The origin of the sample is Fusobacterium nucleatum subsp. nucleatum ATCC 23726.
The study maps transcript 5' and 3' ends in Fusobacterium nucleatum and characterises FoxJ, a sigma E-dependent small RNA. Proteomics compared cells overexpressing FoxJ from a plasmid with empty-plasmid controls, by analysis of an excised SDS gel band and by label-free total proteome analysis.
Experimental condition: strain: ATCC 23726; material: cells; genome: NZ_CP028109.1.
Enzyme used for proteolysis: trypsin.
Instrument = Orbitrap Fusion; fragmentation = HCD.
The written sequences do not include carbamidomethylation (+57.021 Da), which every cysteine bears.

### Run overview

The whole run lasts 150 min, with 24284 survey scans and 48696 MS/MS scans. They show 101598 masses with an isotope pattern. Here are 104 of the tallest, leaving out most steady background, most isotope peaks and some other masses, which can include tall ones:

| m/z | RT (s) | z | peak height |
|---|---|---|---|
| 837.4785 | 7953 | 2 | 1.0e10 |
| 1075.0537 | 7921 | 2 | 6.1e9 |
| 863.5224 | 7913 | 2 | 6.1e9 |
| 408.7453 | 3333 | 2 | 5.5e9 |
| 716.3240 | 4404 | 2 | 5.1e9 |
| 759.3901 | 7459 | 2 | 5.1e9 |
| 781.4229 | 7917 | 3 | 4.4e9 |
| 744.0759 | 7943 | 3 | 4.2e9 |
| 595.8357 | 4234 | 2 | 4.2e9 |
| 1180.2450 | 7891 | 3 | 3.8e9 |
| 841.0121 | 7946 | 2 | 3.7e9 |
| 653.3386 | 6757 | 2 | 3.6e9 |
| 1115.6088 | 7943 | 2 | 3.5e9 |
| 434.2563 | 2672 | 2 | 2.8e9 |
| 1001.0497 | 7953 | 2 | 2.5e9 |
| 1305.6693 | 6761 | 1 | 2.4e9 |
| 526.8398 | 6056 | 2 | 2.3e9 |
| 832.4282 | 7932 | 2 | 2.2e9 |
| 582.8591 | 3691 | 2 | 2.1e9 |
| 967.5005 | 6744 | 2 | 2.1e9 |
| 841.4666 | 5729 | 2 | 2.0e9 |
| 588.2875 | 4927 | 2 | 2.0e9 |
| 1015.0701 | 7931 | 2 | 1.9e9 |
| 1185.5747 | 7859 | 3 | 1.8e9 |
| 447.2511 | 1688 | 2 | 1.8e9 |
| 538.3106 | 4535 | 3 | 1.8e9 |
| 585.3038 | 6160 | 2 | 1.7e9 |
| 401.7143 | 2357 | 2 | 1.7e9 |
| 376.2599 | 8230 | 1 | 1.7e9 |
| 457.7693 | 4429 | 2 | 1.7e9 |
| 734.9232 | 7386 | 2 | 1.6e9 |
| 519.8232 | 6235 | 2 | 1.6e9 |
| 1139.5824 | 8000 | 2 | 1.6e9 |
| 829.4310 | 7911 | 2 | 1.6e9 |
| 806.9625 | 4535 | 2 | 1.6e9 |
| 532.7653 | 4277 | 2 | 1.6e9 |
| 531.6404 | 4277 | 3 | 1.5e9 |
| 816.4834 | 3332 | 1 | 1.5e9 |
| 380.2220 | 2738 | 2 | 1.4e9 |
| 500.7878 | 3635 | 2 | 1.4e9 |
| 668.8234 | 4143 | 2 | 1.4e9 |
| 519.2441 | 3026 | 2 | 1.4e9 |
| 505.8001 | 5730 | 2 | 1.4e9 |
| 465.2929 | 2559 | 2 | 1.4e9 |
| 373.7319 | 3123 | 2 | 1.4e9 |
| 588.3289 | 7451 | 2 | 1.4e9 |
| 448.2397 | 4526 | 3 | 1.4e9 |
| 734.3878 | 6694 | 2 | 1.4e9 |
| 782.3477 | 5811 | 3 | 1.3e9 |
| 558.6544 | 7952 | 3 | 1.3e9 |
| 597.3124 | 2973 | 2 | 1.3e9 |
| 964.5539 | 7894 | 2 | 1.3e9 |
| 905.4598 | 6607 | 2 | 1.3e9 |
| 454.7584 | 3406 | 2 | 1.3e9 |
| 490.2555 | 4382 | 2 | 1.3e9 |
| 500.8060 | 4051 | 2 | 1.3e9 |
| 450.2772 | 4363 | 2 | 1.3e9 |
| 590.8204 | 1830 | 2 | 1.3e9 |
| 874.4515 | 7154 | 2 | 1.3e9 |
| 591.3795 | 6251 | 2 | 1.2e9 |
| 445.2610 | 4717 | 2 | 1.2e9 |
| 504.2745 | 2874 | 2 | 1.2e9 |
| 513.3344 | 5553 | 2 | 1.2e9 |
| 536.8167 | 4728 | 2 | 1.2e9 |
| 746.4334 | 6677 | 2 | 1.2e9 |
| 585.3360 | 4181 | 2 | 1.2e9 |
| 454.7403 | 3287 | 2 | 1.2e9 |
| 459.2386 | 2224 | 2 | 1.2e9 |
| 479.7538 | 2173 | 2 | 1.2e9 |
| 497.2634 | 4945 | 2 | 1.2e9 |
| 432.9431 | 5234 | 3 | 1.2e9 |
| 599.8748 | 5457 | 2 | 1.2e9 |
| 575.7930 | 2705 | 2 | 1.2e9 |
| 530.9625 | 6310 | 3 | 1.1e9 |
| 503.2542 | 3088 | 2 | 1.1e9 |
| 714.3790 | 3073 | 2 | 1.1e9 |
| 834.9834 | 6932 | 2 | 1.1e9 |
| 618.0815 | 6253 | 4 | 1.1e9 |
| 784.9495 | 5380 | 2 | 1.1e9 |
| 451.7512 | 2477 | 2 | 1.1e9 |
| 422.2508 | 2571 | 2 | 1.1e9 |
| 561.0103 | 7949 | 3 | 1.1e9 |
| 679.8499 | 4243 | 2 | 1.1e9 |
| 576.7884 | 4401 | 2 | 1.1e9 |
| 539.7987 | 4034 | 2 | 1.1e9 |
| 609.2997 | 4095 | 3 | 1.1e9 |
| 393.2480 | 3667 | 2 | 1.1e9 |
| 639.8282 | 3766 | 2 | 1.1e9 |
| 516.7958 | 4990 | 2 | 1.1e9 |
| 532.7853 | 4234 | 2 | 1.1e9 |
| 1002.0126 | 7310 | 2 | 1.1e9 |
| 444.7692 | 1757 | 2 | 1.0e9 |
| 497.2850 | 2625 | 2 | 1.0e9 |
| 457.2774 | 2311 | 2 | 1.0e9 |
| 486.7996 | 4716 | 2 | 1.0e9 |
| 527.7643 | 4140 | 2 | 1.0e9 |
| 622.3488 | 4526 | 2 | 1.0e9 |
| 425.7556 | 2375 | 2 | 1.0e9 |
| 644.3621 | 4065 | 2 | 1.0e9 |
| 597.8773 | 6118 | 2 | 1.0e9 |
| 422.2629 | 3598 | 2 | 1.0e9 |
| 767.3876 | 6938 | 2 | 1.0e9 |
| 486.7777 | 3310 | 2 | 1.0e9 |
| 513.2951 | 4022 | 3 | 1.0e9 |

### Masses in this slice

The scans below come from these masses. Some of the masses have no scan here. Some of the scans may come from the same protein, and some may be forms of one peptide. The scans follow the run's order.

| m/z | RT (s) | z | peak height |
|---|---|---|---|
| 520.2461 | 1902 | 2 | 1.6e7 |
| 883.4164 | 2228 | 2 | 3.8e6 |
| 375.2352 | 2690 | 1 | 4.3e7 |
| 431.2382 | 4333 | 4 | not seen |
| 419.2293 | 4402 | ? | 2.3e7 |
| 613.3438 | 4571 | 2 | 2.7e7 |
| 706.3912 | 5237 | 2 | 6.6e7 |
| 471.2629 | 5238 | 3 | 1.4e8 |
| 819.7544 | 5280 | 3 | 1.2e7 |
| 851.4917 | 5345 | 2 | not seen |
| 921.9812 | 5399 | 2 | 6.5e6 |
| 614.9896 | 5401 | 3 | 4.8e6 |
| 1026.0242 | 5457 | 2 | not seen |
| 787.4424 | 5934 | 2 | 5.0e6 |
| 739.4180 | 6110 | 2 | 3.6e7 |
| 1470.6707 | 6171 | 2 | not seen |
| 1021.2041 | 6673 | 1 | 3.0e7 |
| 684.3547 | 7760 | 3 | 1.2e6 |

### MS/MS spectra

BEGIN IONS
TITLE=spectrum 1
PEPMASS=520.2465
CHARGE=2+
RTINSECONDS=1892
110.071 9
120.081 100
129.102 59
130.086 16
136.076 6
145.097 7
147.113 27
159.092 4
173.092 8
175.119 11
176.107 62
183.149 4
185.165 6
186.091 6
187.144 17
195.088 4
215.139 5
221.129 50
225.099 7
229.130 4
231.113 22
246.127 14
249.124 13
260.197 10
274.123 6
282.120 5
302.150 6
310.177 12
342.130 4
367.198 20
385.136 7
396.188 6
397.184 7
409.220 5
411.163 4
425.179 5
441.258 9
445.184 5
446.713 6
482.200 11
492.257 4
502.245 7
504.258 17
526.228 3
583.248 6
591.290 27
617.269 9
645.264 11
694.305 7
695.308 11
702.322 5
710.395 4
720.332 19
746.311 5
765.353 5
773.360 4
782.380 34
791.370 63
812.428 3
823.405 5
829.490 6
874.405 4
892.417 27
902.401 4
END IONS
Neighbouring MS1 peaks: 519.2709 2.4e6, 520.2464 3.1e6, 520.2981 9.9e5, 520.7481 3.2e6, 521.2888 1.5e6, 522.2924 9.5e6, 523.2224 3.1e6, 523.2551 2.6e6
Sequence: FTAESHGYK [0.99]
Explained peaks:
120.081 → F immonium
791.370 → y7
129.102 → y1-H2O
221.129 → a2
147.113 → y1
892.417 → y8
591.290 → y5
231.113 → b2-H2O
367.198 → y3
720.332 → y6
504.258 → y4
130.086 → y1-NH3
249.124 → b2
310.177 → y2
110.071 → H immonium
173.092 → TA internal
145.097 → TA-CO internal
225.099 → SH internal
136.076 → Y immonium
446.713 → y8++
302.150 → b3-H2O
396.188 → y7++
702.322 → y6-H2O
282.120 → SHG internal
445.184 → SHGY internal
425.179 → AESH internal
195.088 → HG internal
411.163 → ESHG internal
874.405 → y8-H2O
773.360 → y7-H2O

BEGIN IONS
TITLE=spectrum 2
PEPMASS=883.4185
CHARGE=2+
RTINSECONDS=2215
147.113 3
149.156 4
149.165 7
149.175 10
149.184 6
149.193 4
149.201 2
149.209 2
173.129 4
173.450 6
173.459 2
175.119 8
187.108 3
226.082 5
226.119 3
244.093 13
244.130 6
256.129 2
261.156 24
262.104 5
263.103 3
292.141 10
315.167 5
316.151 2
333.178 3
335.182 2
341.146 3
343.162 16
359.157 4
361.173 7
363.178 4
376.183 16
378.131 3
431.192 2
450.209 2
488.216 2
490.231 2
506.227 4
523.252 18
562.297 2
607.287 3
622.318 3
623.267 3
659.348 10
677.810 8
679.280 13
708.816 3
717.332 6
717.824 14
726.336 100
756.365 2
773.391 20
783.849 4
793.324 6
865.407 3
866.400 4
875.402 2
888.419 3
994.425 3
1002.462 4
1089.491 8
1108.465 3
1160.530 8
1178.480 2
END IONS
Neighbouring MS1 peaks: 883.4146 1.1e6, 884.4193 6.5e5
Sequence: none found

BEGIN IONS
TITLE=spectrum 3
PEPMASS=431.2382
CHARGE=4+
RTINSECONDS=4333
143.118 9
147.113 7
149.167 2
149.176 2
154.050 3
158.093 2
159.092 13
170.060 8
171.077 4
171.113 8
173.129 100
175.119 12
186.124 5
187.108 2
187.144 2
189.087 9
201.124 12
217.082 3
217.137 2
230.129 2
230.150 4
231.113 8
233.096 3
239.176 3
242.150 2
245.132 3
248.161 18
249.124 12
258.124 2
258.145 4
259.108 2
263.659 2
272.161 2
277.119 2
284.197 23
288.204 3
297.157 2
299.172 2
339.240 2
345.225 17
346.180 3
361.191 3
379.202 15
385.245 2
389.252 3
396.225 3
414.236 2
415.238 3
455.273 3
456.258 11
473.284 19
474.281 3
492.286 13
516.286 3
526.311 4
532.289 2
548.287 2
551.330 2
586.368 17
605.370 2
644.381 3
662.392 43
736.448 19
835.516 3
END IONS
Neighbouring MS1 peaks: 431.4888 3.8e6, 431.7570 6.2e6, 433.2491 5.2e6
Sequence: SEWAVEGKVPLHTLR [0.99]
Explained peaks:
736.448 → y6
159.092 → W immonium
175.119 → y1
189.087 → a2
186.124 → y3-H2O++
526.311 → y4
389.252 → y3
835.516 → y7
288.204 → y2
217.082 → b2
158.093 → y1-NH3
263.659 → y4++

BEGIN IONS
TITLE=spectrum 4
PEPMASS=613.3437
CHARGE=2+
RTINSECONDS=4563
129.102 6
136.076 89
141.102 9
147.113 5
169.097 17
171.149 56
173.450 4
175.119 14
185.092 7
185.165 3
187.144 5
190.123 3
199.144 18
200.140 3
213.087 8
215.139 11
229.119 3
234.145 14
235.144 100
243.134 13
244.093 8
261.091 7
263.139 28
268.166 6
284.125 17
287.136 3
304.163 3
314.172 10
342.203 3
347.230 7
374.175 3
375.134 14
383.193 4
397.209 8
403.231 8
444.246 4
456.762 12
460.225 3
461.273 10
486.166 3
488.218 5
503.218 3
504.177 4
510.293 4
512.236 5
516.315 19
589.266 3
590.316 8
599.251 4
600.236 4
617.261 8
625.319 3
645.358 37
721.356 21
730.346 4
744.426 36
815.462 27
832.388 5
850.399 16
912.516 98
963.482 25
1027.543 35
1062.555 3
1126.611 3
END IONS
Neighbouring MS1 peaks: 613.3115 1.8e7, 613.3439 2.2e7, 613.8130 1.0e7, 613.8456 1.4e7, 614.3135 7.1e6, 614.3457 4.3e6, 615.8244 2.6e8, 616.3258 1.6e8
Sequence: VVDPAVEIVER [0.99]
Explained peaks:
912.516 → y8
171.149 → a2
645.358 → y5
744.426 → y6
1027.543 → y9
815.462 → y7
516.315 → y4
199.144 → b2
169.097 → PA internal
284.125 → DPA internal
175.119 → y1
243.134 → EI internal
456.762 → y8++
215.139 → EI-CO internal
314.172 → b3
141.102 → PA-CO internal
397.209 → PAVE internal
403.231 → y3
213.087 → DP internal
185.092 → DP-CO internal
268.166 → PAV internal
383.193 → VDPA internal
510.293 → PAVEI internal
229.119 → VE internal
342.203 → VEI internal
304.163 → y2
1126.611 → y10
287.136 → y2-NH3
Apparently also in the isolation window: YVLEMENISK/2 at m/z 613.31, with y1 147.113, y2 234.145, b2 263.139, y3 347.230, y4 461.273, y5 590.316, y6 721.356, y7 850.399, y8 963.482, y9 1062.555

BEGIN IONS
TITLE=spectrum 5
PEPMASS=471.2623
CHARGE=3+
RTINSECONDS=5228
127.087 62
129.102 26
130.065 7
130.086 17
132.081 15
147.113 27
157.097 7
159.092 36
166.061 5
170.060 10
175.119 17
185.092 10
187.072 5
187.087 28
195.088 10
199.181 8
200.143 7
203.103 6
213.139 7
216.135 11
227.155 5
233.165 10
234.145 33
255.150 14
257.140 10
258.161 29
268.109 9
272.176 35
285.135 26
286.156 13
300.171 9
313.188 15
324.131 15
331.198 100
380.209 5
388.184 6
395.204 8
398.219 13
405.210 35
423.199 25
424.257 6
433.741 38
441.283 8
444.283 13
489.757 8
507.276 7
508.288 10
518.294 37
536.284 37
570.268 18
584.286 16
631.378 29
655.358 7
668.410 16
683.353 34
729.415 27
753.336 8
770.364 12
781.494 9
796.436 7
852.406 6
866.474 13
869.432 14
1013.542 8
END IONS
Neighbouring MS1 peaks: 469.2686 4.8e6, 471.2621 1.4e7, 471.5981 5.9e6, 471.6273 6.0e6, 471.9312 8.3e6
Sequence: VWIFHGEVLPSK [0.98]
Explained peaks:
331.198 → y3
433.741 → y8++
159.092 → W immonium
272.176 → y5++
234.145 → y2
258.161 → a2
147.113 → y1
729.415 → y7
285.135 → FH internal
129.102 → y1-H2O
423.199 → HGEV internal
130.086 → y1-NH3
313.188 → y3-H2O
324.131 → HGE internal
869.432 → b7
866.474 → y8
398.219 → IFH internal
286.156 → b2
444.283 → y4
216.135 → y2-H2O
185.092 → PS internal
257.140 → FH-CO internal
195.088 → HG internal
300.171 → WI internal
1013.542 → y9
157.097 → y3-H2O++
507.276 → y9++
187.072 → GE internal
Apparently also in the isolation window: KVVNLGGILITER/3 at m/z 471.29, with y1 175.119, y3 405.210, b4 441.283, y4 518.294, y5 631.378, b7 668.410, b8 781.494

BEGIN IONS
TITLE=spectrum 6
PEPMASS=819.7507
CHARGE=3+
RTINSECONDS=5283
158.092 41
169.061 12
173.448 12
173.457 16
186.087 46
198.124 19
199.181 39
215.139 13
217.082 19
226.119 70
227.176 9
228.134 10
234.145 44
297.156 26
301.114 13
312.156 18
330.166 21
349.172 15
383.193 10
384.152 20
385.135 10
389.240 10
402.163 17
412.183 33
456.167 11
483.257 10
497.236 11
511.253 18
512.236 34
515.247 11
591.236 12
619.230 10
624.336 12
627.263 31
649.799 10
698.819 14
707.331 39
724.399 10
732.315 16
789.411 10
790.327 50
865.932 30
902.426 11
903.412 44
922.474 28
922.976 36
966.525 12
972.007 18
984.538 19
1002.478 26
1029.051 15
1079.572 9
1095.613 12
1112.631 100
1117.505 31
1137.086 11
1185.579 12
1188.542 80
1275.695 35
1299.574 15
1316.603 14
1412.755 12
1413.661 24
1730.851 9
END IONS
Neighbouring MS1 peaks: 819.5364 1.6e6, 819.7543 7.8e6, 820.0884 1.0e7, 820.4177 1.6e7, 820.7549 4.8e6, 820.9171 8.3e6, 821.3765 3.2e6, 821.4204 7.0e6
Sequence: NADTLVLGCTHYPLIREDIEK [0.99]
Explained peaks:
1112.631 → y9
186.087 → b2
158.092 → a2
922.976 → y15++ 13C
1275.695 → y10
865.932 → y14++
922.474 → y15++
330.166 → DTL internal
384.152 → b4-H2O
972.007 → y16++
312.156 → DTL-H2O internal
402.163 → b4
301.114 → b3
1095.613 → y9-NH3
1412.755 → y11
169.061 → b2-NH3
497.236 → b5-H2O
456.167 → GCTH internal
515.247 → b5
789.411 → y6
385.135 → b4-NH3
724.399 → PLIRED internal
389.240 → y3
1730.851 → y14
Apparently also in the isolation window: IIPQADVLYDYDSK/2 at m/z 820.42, with b2 227.176, y2 234.145, y3 349.172, y4 512.236, y5 627.263, y6 790.327, y7 903.412, y8 1002.478, y9 1117.505, y10 1188.542, y11 1316.603, y12 1413.661

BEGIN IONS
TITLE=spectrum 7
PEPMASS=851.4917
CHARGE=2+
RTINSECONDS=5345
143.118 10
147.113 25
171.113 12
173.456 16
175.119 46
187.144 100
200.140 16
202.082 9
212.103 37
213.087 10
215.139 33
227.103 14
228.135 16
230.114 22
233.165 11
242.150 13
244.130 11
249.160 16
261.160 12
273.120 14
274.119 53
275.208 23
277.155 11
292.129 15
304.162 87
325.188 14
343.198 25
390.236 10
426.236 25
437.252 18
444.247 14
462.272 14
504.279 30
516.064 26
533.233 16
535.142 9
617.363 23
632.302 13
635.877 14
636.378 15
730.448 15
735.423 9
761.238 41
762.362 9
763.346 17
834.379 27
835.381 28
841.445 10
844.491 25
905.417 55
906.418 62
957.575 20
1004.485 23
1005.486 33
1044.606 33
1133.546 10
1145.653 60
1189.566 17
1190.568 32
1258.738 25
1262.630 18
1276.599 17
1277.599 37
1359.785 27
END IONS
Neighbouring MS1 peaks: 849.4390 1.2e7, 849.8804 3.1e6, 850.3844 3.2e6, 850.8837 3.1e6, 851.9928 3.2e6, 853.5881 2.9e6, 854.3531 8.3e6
Sequence: TIQTLTSLNLLNDKK [0.99]
Explained peaks:
187.144 → a2
1145.653 → y10
215.139 → b2
1044.606 → y9
504.279 → y4
1359.785 → y12
426.236 → b4-H2O
343.198 → b3
147.113 → y1
1258.738 → y11
844.491 → y7
275.208 → y2
617.363 → y5
957.575 → y8
730.448 → y6
444.247 → b4
325.188 → b3-H2O
390.236 → y3
735.423 → y13-H2O++

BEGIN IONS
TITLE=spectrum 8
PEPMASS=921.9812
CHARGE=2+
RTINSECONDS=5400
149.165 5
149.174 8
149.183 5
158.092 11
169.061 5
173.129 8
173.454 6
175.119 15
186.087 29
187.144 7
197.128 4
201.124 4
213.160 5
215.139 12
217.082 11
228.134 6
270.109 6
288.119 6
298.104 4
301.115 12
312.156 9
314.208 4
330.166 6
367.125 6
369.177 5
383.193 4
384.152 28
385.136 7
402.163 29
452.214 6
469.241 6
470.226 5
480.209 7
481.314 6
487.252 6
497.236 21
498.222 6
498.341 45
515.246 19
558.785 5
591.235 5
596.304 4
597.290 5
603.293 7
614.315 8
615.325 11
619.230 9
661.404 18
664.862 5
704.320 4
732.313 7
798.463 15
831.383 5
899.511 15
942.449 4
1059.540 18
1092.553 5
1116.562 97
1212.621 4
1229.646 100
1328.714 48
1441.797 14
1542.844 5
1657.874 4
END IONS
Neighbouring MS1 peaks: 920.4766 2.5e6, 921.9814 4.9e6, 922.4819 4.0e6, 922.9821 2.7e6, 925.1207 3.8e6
Compared with scan 6, this peptide measures about 614.28 Da lighter. The peaks in common include scan 6's b2, b3, b4 and b5. Shifted by that mass, divided by the ion's charge: that scan's y9 to 498.341 (y4 here), y10 to 661.404 (y5 here), y11 to 798.463 (y6 here), y14 to 1116.562 (y9 here), y14++ to 558.785 (y9++ here).
Sequence: NADTLVLGCTHYPLIR [0.99]
Explained peaks:
1229.646 → y10
1116.562 → y9
1328.714 → y11
498.341 → y4
186.087 → b2
402.163 → b4
384.152 → b4-H2O
497.236 → b5-H2O
515.246 → b5
661.404 → y5
1059.540 → y8
175.119 → y1
798.463 → y6
899.511 → y7
1441.797 → y12
301.115 → b3
215.139 → TL internal
615.325 → y10++
217.082 → DT internal
158.092 → a2
312.156 → DTL-H2O internal
614.315 → b6
385.136 → b4-NH3
187.144 → TL-CO internal
330.166 → DTL internal
288.119 → ADT internal
487.252 → a5
498.222 → b5-NH3
481.314 → y4-NH3
270.109 → ADT-H2O internal
558.785 → y9++
1542.844 → y13
664.862 → y11++
169.061 → b2-NH3
213.160 → LV internal
597.290 → b6-NH3
197.128 → TL-H2O internal
1657.874 → y14
314.208 → TLV internal
1212.621 → y10-NH3
596.304 → b6-H2O

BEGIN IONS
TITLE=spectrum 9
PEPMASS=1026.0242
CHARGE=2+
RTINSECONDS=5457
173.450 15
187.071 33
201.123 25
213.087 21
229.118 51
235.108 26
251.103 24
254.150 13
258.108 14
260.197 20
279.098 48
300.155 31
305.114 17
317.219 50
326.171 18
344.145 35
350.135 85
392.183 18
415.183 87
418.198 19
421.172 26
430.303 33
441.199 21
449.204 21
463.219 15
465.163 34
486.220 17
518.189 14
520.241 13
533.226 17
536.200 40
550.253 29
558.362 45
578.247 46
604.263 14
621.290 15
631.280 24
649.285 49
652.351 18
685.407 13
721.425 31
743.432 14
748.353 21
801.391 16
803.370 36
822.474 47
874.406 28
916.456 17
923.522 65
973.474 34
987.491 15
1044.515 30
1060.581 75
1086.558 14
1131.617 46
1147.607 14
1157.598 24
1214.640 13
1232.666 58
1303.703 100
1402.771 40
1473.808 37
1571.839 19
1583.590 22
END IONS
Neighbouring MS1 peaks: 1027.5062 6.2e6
Sequence: ADIDYAVATAHTTYGALGIK [0.99]
Explained peaks:
1303.703 → y13
415.183 → b4
350.135 → DYA internal
1060.581 → y10
923.522 → y9
1232.666 → y12
229.118 → DI internal
317.219 → y3
649.285 → b6
279.098 → DY internal
822.474 → y8
578.247 → b5
1131.617 → y11
558.362 → y6
1402.771 → y14
1473.808 → y15
344.145 → DID internal
430.303 → y4
187.071 → b2
721.425 → y7
300.155 → b3
550.253 → a5
235.108 → YA internal
201.123 → DI-CO internal
251.103 → DY-CO internal
748.353 → b7
449.204 → DYAV internal
260.197 → y2
392.183 → IDY internal
652.351 → y13++
463.219 → IDYA internal
621.290 → a6

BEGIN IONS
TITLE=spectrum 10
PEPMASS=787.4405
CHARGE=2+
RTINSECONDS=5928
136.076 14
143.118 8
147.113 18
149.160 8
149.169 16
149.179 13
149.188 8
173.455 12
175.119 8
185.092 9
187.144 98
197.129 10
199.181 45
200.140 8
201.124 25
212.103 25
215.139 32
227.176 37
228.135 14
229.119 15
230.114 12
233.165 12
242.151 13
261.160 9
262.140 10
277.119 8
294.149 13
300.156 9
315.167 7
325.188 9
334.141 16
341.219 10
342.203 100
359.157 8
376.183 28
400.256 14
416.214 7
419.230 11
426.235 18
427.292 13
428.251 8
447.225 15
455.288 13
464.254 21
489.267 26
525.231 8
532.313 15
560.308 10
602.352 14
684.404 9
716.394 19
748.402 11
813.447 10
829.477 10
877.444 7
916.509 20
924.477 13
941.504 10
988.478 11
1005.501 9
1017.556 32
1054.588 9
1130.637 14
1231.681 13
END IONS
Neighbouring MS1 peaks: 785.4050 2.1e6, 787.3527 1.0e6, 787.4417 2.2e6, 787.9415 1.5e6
Against scan 7, this peptide measures about 128.10 Da lighter. The peaks in common include that scan's b2 and y1. Moved by the same mass: scan 7's y3 to 262.140 (y2 here), y4 to 376.183 (y3 here), y5 to 489.267 (y4 here), y6 to 602.352 (y5 here), y7 to 716.394 (y6 here).
Sequence: TIQTLTSLNLLNDK [0.99]
Explained peaks:
187.144 → a2
1017.556 → y9
215.139 → b2
376.183 → y3
489.267 → y4
916.509 → y8
716.394 → y6
426.235 → b4-H2O
147.113 → y1
602.352 → y5
1130.637 → y10
1231.681 → y11
262.140 → y2
341.219 → LNL internal
197.129 → b2-H2O
829.477 → y7
325.188 → b3-H2O
428.251 → SLNL internal
359.157 → y3-NH3
315.167 → SLN internal
416.214 → TSLN internal
Apparently also in the isolation window: LLDLIQEGNIGLM[+15.9949]K/2 at m/z 786.94, with b2 227.176, y2 294.149, b3 342.203, b4 455.288, y4 464.254, y7 748.402, y8 877.444, y9 1005.501

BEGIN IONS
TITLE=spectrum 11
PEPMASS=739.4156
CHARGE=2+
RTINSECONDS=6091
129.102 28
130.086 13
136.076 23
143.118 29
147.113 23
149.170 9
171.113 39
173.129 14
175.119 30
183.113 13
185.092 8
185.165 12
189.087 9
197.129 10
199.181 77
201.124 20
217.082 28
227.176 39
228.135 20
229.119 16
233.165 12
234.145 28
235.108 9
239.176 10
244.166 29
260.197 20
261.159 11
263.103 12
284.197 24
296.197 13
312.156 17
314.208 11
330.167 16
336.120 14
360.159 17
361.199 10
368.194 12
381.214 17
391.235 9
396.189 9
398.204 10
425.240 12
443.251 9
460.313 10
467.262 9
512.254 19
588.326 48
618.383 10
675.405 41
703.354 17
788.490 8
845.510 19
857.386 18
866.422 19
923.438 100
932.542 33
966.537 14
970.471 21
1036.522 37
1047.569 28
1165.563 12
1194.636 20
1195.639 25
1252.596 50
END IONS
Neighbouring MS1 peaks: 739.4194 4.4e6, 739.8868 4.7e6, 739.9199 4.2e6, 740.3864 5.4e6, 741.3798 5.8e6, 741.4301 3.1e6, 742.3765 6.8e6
Sequence: IGIFDSGLGGTTVLK [0.99]
Explained peaks:
675.405 → y7
171.113 → b2
932.542 → y10
143.118 → a2
129.102 → y1-H2O
1047.569 → y11
1195.639 → y12 13C
284.197 → b3
147.113 → y1
260.197 → y2
228.135 → GLG internal
1194.636 → y12
845.510 → y9
130.086 → y1-NH3
460.313 → y4
618.383 → y6
788.490 → y8
Apparently also in the isolation window: LLSEIGYDNLWR/2 at m/z 739.89, with y1 175.119, b2 227.176, b3 314.208, y2 361.199, b4 443.251, y4 588.326, y5 703.354, y6 866.422, y7 923.438, y8 1036.522, y9 1165.563, y10 1252.596

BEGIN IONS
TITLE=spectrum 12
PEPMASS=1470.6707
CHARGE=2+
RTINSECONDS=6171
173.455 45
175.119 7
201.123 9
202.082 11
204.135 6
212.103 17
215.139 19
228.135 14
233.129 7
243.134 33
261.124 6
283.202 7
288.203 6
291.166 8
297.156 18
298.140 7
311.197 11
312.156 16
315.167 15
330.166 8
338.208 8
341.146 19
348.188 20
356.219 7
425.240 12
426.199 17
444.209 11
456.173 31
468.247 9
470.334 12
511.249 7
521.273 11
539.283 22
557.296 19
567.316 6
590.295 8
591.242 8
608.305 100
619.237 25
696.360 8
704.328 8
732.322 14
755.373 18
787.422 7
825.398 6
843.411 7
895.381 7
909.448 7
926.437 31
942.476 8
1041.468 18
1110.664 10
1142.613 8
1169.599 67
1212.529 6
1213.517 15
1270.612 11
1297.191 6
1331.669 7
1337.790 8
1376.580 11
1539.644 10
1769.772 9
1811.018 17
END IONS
Sequence: ELINSLPNEDYIYYGDN[+0.9840]GNFPYGSGK [0.98]
Explained peaks:
608.305 → y6
243.134 → b2
456.173 → PNED internal
926.437 → y9
619.237 → PNEDY internal
539.283 → b5-H2O
348.188 → y4
215.139 → a2
557.296 → b5
341.146 → PNE internal
1041.468 → y10
297.156 → INS-H2O internal
755.373 → y7
1213.517 → y12
315.167 → INS internal
732.322 → PNEDYI internal
202.082 → GSG internal
1376.580 → y13
1539.644 → y14
590.295 → y6-H2O
338.208 → b3-H2O
291.166 → y3
511.249 → y5
356.219 → b3
204.135 → y2

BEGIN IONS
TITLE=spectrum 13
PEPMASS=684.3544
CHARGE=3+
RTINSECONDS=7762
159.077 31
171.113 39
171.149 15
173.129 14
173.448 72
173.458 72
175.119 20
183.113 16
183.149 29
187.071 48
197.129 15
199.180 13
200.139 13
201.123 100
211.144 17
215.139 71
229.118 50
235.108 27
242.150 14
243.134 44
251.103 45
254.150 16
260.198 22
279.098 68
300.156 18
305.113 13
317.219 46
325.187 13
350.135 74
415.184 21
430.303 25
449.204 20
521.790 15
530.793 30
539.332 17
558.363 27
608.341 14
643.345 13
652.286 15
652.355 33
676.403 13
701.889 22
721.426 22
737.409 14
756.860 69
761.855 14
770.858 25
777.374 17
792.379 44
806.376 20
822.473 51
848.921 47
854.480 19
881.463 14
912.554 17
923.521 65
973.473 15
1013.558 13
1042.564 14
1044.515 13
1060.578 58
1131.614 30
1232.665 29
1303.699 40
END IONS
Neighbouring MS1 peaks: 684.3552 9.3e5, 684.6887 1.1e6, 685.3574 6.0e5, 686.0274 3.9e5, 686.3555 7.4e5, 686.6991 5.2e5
The same neutral mass as scan 9, at another charge, but 38 min later. Shared peaks include scan 9's y7, y8, y9, y10, y11, y12, y13 and y13++.
Sequence: ADIDYAVATAHTTYGALGIK [0.99]
Explained peaks:
350.135 → DYA internal
923.521 → y9
1060.578 → y10
822.473 → y8
187.071 → b2
317.219 → y3
1303.699 → y13
652.355 → y13++
159.077 → a2
530.793 → y10++
1131.614 → y11
1232.665 → y12
558.363 → y6
430.303 → y4
701.889 → y14++
260.198 → y2
721.426 → y7
415.184 → b4
449.204 → DYAV internal
300.156 → b3
521.790 → y10-H2O++
242.150 → AVA internal
1042.564 → y10-H2O
737.409 → y15++
643.345 → y13-H2O++

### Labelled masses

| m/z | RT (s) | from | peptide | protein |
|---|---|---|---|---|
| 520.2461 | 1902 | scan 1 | FTAESHGYK | murI |
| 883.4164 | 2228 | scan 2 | unknown | - |
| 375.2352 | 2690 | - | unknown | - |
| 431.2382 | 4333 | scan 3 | SEWAVEGKVPLHTLR | rpsC |
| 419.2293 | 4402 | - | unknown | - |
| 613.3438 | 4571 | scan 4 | VVDPAVEIVER | murI |
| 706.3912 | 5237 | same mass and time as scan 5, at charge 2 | VWIFHGEVLPSK | rpsC |
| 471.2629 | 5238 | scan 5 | VWIFHGEVLPSK | rpsC |
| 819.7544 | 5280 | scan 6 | NADTLVLGCTHYPLIREDIEK | murI |
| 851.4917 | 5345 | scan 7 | TIQTLTSLNLLNDKK | murI |
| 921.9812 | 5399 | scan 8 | NADTLVLGCTHYPLIR | murI |
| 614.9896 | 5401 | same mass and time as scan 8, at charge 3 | NADTLVLGCTHYPLIR | murI |
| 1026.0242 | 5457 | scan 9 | ADIDYAVATAHTTYGALGIK | rpsC |
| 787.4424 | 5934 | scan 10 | TIQTLTSLNLLNDK | murI |
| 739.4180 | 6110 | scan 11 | IGIFDSGLGGTTVLK | murI |
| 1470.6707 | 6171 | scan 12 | ELINSLPNEDYIYYGDN[+0.9840]GNFPYGSGK | murI |
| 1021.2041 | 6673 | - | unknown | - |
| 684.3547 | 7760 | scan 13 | ADIDYAVATAHTTYGALGIK | rpsC |

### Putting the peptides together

- Scans 1, 4, 6, 7, 8, 10, 11 and 12: 8 peptides of Glutamate racemase (murI, Q8REE6). These scans cover residues 8-48, 122-130, 178-198 and 204-229 of its 264 residues.
- Scans 3, 5, 9 and 13: 3 peptides of Small ribosomal subunit protein uS3 (rpsC, Q8RIG1). These scans cover residues 167-213 of its 219 residues.